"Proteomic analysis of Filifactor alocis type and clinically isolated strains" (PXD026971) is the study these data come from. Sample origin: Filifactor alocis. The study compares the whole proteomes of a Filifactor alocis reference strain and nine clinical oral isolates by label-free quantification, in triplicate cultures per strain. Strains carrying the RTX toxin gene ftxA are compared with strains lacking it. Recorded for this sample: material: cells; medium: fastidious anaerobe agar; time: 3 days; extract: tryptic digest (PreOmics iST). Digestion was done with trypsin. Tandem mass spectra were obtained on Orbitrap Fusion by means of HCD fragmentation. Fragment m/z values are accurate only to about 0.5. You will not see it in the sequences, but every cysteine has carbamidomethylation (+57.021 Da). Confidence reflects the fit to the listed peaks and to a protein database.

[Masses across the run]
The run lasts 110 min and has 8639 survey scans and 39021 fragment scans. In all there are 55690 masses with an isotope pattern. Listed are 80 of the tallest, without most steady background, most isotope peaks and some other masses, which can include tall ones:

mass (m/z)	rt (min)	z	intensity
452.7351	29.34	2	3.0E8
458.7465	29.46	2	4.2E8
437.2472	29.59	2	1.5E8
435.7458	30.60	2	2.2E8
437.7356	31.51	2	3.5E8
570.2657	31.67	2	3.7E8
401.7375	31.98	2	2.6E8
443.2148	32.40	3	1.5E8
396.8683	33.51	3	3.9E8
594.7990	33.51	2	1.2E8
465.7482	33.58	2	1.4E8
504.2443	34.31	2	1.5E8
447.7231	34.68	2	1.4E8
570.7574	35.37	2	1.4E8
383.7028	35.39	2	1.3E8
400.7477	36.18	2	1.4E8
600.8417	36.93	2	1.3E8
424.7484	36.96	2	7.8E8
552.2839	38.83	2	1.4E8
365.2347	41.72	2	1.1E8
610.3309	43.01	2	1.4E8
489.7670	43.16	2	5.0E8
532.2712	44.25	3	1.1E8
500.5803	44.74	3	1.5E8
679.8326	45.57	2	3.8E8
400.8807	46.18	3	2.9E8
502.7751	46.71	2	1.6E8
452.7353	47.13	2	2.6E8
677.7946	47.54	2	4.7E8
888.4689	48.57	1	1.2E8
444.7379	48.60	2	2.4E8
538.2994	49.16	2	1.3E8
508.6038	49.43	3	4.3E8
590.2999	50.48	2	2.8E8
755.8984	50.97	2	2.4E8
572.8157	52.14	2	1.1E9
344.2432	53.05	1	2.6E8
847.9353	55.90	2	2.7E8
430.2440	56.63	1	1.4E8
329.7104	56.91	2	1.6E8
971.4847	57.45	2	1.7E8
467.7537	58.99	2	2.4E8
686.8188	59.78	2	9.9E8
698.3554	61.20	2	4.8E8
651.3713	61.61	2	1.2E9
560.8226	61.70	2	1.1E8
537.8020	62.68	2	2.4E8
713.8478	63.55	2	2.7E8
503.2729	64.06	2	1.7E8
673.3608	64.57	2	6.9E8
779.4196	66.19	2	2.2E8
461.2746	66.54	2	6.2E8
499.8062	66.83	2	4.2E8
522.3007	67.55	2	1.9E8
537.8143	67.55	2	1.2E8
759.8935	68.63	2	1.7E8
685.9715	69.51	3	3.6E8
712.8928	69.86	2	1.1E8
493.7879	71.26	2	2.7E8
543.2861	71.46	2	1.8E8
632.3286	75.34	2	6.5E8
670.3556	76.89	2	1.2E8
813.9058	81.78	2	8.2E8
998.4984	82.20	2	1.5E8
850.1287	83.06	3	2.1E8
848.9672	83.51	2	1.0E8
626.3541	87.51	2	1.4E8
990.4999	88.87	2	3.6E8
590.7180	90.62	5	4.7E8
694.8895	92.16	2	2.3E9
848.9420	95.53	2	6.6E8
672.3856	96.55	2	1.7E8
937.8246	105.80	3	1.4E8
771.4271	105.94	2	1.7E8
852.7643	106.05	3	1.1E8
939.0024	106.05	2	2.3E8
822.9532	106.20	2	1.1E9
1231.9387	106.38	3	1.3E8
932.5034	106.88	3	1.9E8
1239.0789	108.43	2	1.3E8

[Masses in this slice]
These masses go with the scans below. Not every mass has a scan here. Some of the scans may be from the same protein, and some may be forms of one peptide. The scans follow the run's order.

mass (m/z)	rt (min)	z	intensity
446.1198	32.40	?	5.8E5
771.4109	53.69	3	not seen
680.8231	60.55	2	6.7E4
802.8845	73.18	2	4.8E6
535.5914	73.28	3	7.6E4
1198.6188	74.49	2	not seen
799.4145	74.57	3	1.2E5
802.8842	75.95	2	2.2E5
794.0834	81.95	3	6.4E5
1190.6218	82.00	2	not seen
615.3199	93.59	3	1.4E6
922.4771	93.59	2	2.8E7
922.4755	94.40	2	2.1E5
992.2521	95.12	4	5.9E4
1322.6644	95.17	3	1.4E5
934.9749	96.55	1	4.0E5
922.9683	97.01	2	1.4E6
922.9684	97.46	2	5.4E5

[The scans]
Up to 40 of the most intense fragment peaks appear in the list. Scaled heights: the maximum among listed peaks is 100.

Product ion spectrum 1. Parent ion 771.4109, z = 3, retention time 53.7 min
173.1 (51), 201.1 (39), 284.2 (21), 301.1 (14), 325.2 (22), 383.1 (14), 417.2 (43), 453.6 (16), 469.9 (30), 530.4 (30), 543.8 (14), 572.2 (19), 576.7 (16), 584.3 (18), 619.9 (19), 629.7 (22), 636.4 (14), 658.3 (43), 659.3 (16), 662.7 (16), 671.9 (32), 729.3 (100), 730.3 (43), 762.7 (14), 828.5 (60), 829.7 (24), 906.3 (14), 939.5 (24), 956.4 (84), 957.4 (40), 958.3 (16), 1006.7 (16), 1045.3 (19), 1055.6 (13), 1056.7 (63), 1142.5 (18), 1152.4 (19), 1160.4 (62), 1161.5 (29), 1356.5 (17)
Candidate: TVTVSAKQTEDPVQVAQLNQR
Chance of being right: 0.99
Fragment annotation: 417.2 y3, 530.4 y4, 658.3 y5, 729.3 y6, 828.5 y7, 956.4 y8, 1055.6 y9, 1152.4 y10, 576.7 y10++, 1056.7 y19++, 201.1 b2, 1045.3 b10, 1160.4 b11, 629.7 b12++, 1356.5 b13, 284.2 b3-H2O, 383.1 b4-H2O, 1142.5 b11-H2O, 173.1 a2, 572.2 b11-H2O++ or b11-NH3++, 939.5 y8-NH3 or b18-H2O++, 659.3 y5 isotope, 730.3 y6 isotope, 829.7 y7 isotope, 957.4 y8 isotope, 1161.5 b11 isotope

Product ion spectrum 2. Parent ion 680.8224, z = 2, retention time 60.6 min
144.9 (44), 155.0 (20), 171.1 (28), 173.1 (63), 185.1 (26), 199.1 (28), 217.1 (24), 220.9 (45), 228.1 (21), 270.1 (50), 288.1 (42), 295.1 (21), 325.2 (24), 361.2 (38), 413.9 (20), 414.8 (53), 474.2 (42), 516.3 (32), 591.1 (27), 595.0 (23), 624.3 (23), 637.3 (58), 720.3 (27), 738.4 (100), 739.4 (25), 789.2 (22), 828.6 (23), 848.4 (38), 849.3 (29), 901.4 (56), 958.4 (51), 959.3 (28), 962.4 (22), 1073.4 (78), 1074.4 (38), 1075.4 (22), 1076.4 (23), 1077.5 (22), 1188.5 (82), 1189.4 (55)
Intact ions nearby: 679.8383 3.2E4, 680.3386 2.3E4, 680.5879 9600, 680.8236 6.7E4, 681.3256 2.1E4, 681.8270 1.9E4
Candidate: ATDDGYTYLSVR
Chance of being right: 0.99
Fragment annotation: 361.2 y3, 474.2 y4, 637.3 y5, 738.4 y6, 901.4 y7, 958.4 y8, 1073.4 y9, 1188.5 y10, 595.0 y10++, 173.1 b2, 288.1 b3, 720.3 y6-H2O, 155.0 b2-H2O, 270.1 b3-H2O, 144.9 a2, 739.4 y6 isotope, 959.3 y8 isotope, 1074.4 y9 isotope, 1189.4 y10 isotope

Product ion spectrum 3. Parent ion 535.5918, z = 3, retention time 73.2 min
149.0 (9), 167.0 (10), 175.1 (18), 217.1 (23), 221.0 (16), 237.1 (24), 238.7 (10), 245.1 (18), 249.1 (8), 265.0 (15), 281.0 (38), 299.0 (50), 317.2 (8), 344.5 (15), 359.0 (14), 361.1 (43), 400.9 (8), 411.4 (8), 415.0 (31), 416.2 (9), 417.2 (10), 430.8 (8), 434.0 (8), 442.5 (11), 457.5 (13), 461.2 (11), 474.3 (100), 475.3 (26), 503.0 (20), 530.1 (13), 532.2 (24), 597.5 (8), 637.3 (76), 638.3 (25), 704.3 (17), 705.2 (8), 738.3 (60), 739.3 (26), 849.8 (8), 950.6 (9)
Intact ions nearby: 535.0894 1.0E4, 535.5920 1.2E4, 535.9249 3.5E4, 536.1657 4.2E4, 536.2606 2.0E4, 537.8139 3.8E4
Compared with scan 2, this peptide measures about 244.12 Da heavier. The peaks in common include that scan's y3, y4, y5 and y6. Moved by the same mass: that scan's b2 to 417.2 (b4 here), b3 to 532.2 (b5 here).
Candidate: PFATDDGYTYLSVR
Chance of being right: 0.99
Fragment annotation: 175.1 y1, 361.1 y3, 474.3 y4, 637.3 y5, 738.3 y6, 245.1 b2, 417.2 b4, 532.2 b5, 704.3 b7, 434.0 b8++, 217.1 a2, 475.3 y4 isotope, 638.3 y5 isotope, 705.2 b7 isotope, 739.3 y6 isotope

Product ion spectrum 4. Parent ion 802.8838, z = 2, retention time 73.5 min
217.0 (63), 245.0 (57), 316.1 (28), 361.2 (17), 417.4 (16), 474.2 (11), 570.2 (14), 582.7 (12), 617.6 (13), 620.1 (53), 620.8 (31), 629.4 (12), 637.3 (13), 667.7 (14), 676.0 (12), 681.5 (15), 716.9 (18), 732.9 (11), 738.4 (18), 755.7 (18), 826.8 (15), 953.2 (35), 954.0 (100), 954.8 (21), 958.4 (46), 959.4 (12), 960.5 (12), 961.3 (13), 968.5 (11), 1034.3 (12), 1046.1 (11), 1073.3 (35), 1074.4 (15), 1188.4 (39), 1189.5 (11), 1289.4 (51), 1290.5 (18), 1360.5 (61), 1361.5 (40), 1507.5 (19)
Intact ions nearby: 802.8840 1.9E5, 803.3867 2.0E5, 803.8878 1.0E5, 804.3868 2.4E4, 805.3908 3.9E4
The same neutral mass as scan 3, at another charge and at about the same time. Recurring here: scan 3's b2, b4, y3, y4, y5 and y6.
Candidate: PFATDDGYTYLSVR
Chance of being right: 0.99
Fragment annotation: 361.2 y3, 474.2 y4, 637.3 y5, 738.4 y6, 958.4 y8, 1073.3 y9, 1188.4 y10, 1289.4 y11, 1360.5 y12, 1507.5 y13, 245.0 b2, 316.1 b3, 417.4 b4, 968.5 b9, 217.0 a2, 959.4 y8 isotope, 1074.4 y9 isotope, 1189.5 y10 isotope, 1290.5 y11 isotope, 1361.5 y12 isotope

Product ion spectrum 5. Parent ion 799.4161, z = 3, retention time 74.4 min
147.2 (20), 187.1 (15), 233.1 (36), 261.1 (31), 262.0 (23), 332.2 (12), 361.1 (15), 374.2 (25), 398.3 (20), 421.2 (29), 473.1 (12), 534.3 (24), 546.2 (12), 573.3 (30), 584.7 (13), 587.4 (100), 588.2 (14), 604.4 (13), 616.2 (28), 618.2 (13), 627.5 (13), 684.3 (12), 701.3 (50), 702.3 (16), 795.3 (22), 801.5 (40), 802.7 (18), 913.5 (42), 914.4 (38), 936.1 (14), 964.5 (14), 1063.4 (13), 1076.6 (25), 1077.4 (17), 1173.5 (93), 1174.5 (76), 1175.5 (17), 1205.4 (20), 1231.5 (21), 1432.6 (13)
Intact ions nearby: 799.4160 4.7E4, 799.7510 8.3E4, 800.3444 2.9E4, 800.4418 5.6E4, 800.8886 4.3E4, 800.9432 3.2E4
Candidate: VSYAINM[+15.9949]VANGSPYIVQNQALK
Chance of being right: 0.90
Fragment annotation: 147.2 y1, 573.3 y5, 701.3 y6, 913.5 y8, 1076.6 y9, 1173.5 y10, 587.4 y10++, 801.5 y15++, 187.1 b2, 421.2 b4, 534.3 b5, 795.3 b7, 398.3 b7++, 684.3 y6-NH3, 702.3 y6 isotope, 1077.4 y9 isotope, 1174.5 y10 isotope

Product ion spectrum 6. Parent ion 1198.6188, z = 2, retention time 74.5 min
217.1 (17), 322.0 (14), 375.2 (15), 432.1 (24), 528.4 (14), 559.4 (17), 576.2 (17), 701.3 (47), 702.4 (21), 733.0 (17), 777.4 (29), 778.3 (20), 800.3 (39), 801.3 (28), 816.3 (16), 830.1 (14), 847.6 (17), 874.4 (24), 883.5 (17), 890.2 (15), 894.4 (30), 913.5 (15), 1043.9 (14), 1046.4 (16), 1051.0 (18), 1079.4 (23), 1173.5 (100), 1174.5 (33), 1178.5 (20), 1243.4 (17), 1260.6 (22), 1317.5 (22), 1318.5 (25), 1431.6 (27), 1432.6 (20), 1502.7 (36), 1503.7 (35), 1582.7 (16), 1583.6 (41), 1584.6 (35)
The same neutral mass as scan 5, at another charge and at about the same time. Recurring here: that scan's y6, y8 and y10.
Candidate: VSYAINM[+15.9949]VANGSPYIVQNQALK
Chance of being right: 0.90
Fragment annotation: 701.3 y6, 800.3 y7, 913.5 y8, 1173.5 y10, 1260.6 y11, 1431.6 y13, 1502.7 y14, 894.4 b8, 1079.4 b10, 777.4 b7-H2O, 322.0 a3, 702.4 y6 isotope, 1174.5 y10 isotope, 1432.6 y13 isotope, 1503.7 y14 isotope

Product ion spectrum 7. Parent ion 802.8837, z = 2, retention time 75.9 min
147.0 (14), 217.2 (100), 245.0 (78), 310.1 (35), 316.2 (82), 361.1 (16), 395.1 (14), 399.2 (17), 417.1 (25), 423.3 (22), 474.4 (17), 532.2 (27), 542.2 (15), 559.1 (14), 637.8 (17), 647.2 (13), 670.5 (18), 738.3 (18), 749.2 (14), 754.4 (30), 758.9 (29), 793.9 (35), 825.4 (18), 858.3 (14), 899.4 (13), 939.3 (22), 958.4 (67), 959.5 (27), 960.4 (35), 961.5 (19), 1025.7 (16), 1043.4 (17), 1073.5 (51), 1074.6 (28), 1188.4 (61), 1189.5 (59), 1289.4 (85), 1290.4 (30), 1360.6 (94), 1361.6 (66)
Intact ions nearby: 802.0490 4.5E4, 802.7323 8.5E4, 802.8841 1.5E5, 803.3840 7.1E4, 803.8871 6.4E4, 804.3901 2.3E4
Same precursor as scan 4, but 2 min later. Recurring here: that scan's y3, y4, y6, y8, y9, y10, y11 and y12.
Candidate: PFATDDGYTYLSVR
Chance of being right: 0.99
Fragment annotation: 361.1 y3, 474.4 y4, 738.3 y6, 958.4 y8, 1073.5 y9, 1188.4 y10, 1289.4 y11, 1360.6 y12, 754.4 y13++, 245.0 b2, 316.2 b3, 417.1 b4, 532.2 b5, 647.2 b6, 399.2 b4-H2O, 217.2 a2, 793.9 parent-H2O++, 959.5 y8 isotope, 1074.6 y9 isotope, 1290.4 y11 isotope, 1361.6 y12 isotope

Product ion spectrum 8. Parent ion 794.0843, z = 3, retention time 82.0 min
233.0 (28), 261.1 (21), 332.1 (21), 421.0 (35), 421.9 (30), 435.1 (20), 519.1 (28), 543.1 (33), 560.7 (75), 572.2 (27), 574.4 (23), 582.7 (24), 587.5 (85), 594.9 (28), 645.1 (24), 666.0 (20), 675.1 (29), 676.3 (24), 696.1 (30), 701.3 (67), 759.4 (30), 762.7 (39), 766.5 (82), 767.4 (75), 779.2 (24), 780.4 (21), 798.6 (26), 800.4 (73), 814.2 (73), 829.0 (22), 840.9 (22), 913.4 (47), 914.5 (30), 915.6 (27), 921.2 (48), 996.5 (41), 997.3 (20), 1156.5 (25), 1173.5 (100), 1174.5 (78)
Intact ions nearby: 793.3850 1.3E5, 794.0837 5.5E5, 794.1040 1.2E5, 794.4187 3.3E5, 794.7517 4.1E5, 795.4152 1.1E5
Against scan 6, the neutral mass is about 15.99 Da lighter. Recurring here: that scan's y6, y7, y8 and y10.
Candidate: VSYAINMVANGSPYIVQNQALK
Chance of being right: 0.90
Fragment annotation: 701.3 y6, 800.4 y7, 913.4 y8, 1173.5 y10, 587.5 y10++, 421.0 b4, 779.2 b7, 560.7 b11++, 840.9 b16++, 1156.5 y10-NH3, 332.1 b3-H2O, 914.5 y8 isotope, 1174.5 y10 isotope

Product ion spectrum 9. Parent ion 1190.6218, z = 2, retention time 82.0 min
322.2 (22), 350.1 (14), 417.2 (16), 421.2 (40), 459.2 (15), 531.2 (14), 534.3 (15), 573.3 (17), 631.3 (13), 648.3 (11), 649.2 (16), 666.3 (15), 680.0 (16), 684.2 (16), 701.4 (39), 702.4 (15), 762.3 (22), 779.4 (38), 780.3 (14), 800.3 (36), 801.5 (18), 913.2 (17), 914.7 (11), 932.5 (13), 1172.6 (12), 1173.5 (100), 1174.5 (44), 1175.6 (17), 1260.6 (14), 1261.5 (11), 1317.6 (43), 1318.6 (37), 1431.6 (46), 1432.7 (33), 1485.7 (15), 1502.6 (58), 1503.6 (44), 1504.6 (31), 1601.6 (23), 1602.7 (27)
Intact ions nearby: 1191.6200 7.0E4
The same neutral mass as scan 8, at another charge and at about the same time. Recurring here: scan 8's b4, b7, y6, y7, y8 and y10.
Candidate: VSYAINMVANGSPYIVQNQALK
Chance of being right: 0.99
Fragment annotation: 459.2 y4, 573.3 y5, 701.4 y6, 800.3 y7, 913.2 y8, 1173.5 y10, 1260.6 y11, 1317.6 y12, 1431.6 y13, 1502.6 y14, 1601.6 y15, 350.1 b3, 421.2 b4, 534.3 b5, 648.3 b6, 779.4 b7, 684.2 y6-NH3, 1485.7 y14-NH3, 631.3 b6-NH3, 762.3 b7-NH3, 932.5 b9-NH3, 322.2 a3, 702.4 y6 isotope, 780.3 b7 isotope, 801.5 y7 isotope, 1174.5 y10 isotope, 1261.5 y11 isotope, 1318.6 y12 isotope, 1432.7 y13 isotope, 1503.6 y14 isotope, 1602.7 y15 isotope

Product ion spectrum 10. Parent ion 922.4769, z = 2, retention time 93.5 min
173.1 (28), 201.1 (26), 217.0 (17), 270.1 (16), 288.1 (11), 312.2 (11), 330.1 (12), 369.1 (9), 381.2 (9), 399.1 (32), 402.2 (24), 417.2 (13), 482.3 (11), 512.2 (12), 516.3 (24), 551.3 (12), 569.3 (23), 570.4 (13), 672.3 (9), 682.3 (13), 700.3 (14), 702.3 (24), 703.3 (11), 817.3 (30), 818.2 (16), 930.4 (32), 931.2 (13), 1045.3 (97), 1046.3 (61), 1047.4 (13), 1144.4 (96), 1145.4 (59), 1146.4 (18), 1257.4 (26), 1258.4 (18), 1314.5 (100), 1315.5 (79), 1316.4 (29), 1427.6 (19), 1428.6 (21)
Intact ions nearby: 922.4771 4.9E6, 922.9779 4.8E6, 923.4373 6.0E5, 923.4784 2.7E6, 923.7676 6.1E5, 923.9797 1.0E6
Candidate: SLSELGLVDIDWNGPTK
Chance of being right: 0.99
Fragment annotation: 402.2 y4, 516.3 y5, 702.3 y6, 817.3 y7, 930.4 y8, 1045.3 y9, 1144.4 y10, 1257.4 y11, 1314.5 y12, 1427.6 y13, 201.1 b2, 288.1 b3, 417.2 b4, 700.3 b7, 270.1 b3-H2O, 399.1 b4-H2O, 512.2 b5-H2O, 569.3 b6-H2O, 682.3 b7-H2O, 173.1 a2, 672.3 a7, 703.3 y6 isotope, 818.2 y7 isotope, 931.2 y8 isotope, 1046.3 y9 isotope, 1145.4 y10 isotope, 1258.4 y11 isotope, 1315.5 y12 isotope, 1428.6 y13 isotope

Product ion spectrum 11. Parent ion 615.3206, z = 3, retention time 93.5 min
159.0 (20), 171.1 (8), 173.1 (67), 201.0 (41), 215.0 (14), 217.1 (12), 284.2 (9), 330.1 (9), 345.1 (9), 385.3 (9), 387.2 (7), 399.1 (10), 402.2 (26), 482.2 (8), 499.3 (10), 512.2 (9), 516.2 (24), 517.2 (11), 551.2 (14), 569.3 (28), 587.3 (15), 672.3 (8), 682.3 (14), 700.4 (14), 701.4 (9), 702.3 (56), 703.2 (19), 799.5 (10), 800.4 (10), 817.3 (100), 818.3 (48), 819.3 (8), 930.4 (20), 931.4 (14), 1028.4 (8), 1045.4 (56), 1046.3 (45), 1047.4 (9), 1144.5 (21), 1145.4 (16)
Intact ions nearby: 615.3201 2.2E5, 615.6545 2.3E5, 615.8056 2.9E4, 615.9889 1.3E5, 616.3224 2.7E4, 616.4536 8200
The same neutral mass as scan 10, in a different charge state and at about the same time. Recurring here: that scan's b7, y4, y5, y6, y7, y8, y9 and y10.
Candidate: SLSELGLVDIDWNGPTK
Chance of being right: 0.99
Fragment annotation: 345.1 y3, 402.2 y4, 516.2 y5, 702.3 y6, 817.3 y7, 930.4 y8, 1045.4 y9, 1144.5 y10, 201.0 b2, 587.3 b6, 700.4 b7, 799.5 b8, 499.3 y5-NH3, 1028.4 y9-NH3, 399.1 b4-H2O, 512.2 b5-H2O, 569.3 b6-H2O, 682.3 b7-H2O, 672.3 a7, 173.1 a2 or y3++, 159.0 W immonium, 517.2 y5 isotope, 703.2 y6 isotope, 818.3 y7 isotope, 931.4 y8 isotope, 1046.3 y9 isotope, 1145.4 y10 isotope

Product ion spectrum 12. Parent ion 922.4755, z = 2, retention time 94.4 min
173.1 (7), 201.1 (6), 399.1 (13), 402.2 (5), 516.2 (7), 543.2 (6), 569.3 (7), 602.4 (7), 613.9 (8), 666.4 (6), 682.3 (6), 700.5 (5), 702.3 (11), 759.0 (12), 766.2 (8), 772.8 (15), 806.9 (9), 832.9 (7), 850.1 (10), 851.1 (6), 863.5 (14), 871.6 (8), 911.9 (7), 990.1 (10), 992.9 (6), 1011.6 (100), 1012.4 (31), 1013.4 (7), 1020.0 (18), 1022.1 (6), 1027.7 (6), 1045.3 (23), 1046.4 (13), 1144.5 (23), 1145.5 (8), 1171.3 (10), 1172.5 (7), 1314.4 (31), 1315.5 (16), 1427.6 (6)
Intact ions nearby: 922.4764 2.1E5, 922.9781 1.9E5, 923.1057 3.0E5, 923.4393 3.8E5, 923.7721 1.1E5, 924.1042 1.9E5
Same precursor as scan 10. The peaks in common include that scan's b7, y4, y5, y6, y9, y10, y12 and y13.
Candidate: SLSELGLVDIDWNGPTK
Chance of being right: 0.99
Fragment annotation: 402.2 y4, 516.2 y5, 702.3 y6, 1045.3 y9, 1144.5 y10, 1314.4 y12, 1427.6 y13, 201.1 b2, 700.5 b7, 1027.7 b10, 399.1 b4-H2O, 569.3 b6-H2O, 682.3 b7-H2O, 173.1 a2, 1046.4 y9 isotope, 1145.5 y10 isotope, 1315.5 y12 isotope

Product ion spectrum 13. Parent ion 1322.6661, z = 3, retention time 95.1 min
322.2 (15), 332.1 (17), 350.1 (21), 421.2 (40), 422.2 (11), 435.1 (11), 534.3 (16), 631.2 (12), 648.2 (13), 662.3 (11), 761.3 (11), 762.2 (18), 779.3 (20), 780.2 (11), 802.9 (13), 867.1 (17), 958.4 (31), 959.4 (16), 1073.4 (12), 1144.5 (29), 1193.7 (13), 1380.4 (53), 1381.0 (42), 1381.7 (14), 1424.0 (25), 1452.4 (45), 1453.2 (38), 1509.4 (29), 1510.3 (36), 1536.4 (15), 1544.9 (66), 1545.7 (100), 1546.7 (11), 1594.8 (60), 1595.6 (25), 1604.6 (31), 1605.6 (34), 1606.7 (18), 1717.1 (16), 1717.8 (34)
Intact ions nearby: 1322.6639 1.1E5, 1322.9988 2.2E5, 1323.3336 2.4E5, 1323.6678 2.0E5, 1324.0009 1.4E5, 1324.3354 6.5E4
Relative to scan 8, the neutral mass is about 1585.75 Da heavier. Recurring here: that scan's b4 and b7. Shifted by that mass, divided by the ion's charge: scan 8's y10++ to 1380.4 (y24++ here).
Candidate: VSYAINMVANGSPYIVQNQALKPFATDDGYTYLSVR
Chance of being right: 0.90
Fragment annotation: 958.4 y8, 1073.4 y9, 1604.6 y14, 802.9 y14++, 867.1 y15++, 1144.5 y20++, 1193.7 y21++, 1380.4 y24++, 1424.0 y25++, 1452.4 y26++, 1509.4 y27++, 1544.9 y28++, 1717.1 y31++, 350.1 b3, 421.2 b4, 534.3 b5, 648.2 b6, 779.3 b7, 332.1 b3-H2O, 631.2 b6-NH3, 761.3 b7-H2O, 762.2 b7-NH3, 322.2 a3, 422.2 b4 isotope, 780.2 b7 isotope, 959.4 y8 isotope

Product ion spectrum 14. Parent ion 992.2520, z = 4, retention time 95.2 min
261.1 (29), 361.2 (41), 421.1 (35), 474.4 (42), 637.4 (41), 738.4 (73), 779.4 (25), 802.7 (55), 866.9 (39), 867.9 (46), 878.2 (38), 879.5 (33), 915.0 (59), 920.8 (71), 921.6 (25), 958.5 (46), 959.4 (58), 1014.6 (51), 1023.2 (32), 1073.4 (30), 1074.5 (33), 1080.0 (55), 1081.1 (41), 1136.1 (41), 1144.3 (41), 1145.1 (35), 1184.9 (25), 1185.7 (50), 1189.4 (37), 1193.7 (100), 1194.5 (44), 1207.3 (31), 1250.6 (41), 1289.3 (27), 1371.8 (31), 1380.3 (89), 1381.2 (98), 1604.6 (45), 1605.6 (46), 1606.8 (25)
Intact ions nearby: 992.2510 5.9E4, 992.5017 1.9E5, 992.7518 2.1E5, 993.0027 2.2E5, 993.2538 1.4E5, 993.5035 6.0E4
The same neutral mass as scan 13, at another charge and at about the same time. Shared peaks include that scan's b7, y8, y9, y14, y15++, y20++, y21++ and y24++.
Candidate: VSYAINMVANGSPYIVQNQALKPFATDDGYTYLSVR
Chance of being right: 0.99
Fragment annotation: 361.2 y3, 474.4 y4, 637.4 y5, 738.4 y6, 958.5 y8, 1073.4 y9, 1289.3 y11, 1604.6 y14, 866.9 y15++, 1023.2 y18++, 1080.0 y19++, 1144.3 y20++, 1193.7 y21++, 1250.6 y22++, 1380.3 y24++, 920.8 y24+++, 421.1 b4, 779.4 b7, 1184.9 y21-H2O++ or y21-NH3++, 1605.6 y14 isotope

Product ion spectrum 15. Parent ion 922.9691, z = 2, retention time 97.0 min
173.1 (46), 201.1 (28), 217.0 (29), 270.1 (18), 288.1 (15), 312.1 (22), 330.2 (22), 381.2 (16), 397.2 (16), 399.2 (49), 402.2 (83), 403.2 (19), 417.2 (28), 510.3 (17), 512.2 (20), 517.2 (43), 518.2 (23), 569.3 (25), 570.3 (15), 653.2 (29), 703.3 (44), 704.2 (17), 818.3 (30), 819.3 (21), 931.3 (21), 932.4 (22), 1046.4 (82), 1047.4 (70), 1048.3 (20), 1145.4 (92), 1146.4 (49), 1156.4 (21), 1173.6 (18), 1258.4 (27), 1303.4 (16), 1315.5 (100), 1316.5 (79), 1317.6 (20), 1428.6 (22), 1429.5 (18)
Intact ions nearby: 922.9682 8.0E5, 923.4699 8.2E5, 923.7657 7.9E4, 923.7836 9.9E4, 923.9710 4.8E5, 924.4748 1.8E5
Relative to scan 10, this peptide measures about 0.98 Da heavier. The peaks in common include scan 10's b2, b3, b4 and y4.
Candidate: SLSELGLVDIDWN[+0.9840]GPTK
Chance of being right: 0.98
Fragment annotation: 402.2 y4, 517.2 y5, 703.3 y6, 818.3 y7, 931.3 y8, 1046.4 y9, 1145.4 y10, 1315.5 y12, 1428.6 y13, 201.1 b2, 288.1 b3, 417.2 b4, 270.1 b3-H2O, 399.2 b4-H2O, 512.2 b5-H2O, 569.3 b6-H2O, 173.1 a2, 403.2 y4 isotope, 704.2 y6 isotope, 1146.4 y10 isotope, 1316.5 y12 isotope, 1429.5 y13 isotope

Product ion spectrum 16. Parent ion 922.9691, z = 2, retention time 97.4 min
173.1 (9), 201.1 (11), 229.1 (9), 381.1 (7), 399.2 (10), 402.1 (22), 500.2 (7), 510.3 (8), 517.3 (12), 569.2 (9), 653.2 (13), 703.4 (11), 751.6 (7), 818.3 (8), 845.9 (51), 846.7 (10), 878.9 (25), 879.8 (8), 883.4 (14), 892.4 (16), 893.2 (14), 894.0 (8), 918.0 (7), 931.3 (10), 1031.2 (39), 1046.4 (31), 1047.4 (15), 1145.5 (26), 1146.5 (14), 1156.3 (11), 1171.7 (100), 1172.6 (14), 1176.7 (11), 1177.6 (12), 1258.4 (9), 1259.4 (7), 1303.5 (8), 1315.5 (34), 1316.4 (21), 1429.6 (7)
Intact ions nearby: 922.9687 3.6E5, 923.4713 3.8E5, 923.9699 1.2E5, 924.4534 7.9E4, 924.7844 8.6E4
Same precursor as scan 15 and at about the same time. Shared peaks include scan 15's y4, y5, y6, y7, y8, y9, y10 and y12.
Candidate: SLSELGLVDIDWN[+0.9840]GPTK
Chance of being right: 0.99
Fragment annotation: 402.1 y4, 517.3 y5, 703.4 y6, 818.3 y7, 931.3 y8, 1046.4 y9, 1145.5 y10, 1258.4 y11, 1315.5 y12, 201.1 b2, 500.2 y5-NH3, 399.2 b4-H2O, 569.2 b6-H2O, 173.1 a2, 1047.4 y9 isotope, 1146.5 y10 isotope, 1259.4 y11 isotope, 1316.4 y12 isotope

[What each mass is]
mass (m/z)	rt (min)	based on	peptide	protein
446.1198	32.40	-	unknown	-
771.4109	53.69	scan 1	TVTVSAKQTEDPVQVAQLNQR	Copper amine oxidase-like N-terminal domain-containing protein (D6GTQ0)
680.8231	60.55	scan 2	ATDDGYTYLSVR	Copper amine oxidase-like N-terminal domain-containing protein (D6GTQ0)
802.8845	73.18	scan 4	PFATDDGYTYLSVR	Copper amine oxidase-like N-terminal domain-containing protein (D6GTQ0)
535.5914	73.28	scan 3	PFATDDGYTYLSVR	Copper amine oxidase-like N-terminal domain-containing protein (D6GTQ0)
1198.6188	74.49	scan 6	VSYAINM[+15.9949]VANGSPYIVQNQALK	Copper amine oxidase-like N-terminal domain-containing protein (D6GTQ0)
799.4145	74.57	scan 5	VSYAINM[+15.9949]VANGSPYIVQNQALK	Copper amine oxidase-like N-terminal domain-containing protein (D6GTQ0)
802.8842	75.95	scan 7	PFATDDGYTYLSVR	Copper amine oxidase-like N-terminal domain-containing protein (D6GTQ0)
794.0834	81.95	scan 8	VSYAINMVANGSPYIVQNQALK	Copper amine oxidase-like N-terminal domain-containing protein (D6GTQ0)
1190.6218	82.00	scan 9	VSYAINMVANGSPYIVQNQALK	Copper amine oxidase-like N-terminal domain-containing protein (D6GTQ0)
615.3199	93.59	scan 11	SLSELGLVDIDWNGPTK	Copper amine oxidase-like N-terminal domain-containing protein (D6GTQ0)
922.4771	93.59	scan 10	SLSELGLVDIDWNGPTK	Copper amine oxidase-like N-terminal domain-containing protein (D6GTQ0)
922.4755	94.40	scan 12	SLSELGLVDIDWNGPTK	Copper amine oxidase-like N-terminal domain-containing protein (D6GTQ0)
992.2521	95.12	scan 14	VSYAINMVANGSPYIVQNQALKPFATDDGYTYLSVR	Copper amine oxidase-like N-terminal domain-containing protein (D6GTQ0)
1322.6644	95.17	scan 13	VSYAINMVANGSPYIVQNQALKPFATDDGYTYLSVR	Copper amine oxidase-like N-terminal domain-containing protein (D6GTQ0)
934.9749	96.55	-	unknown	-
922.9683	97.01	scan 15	SLSELGLVDIDWN[+0.9840]GPTK	Copper amine oxidase-like N-terminal domain-containing protein (D6GTQ0)
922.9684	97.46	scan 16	SLSELGLVDIDWN[+0.9840]GPTK	Copper amine oxidase-like N-terminal domain-containing protein (D6GTQ0)

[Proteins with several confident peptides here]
- Scans 1, 2, 3, 4, 5, 6, 7, 8, 9, 10, 11, 12, 13, 14, 15 and 16: 6 peptides of Copper amine oxidase-like N-terminal domain-containing protein (HMPREF0389_01489, D6GTQ0). These scans cover residues 32-105 of its 287 residues.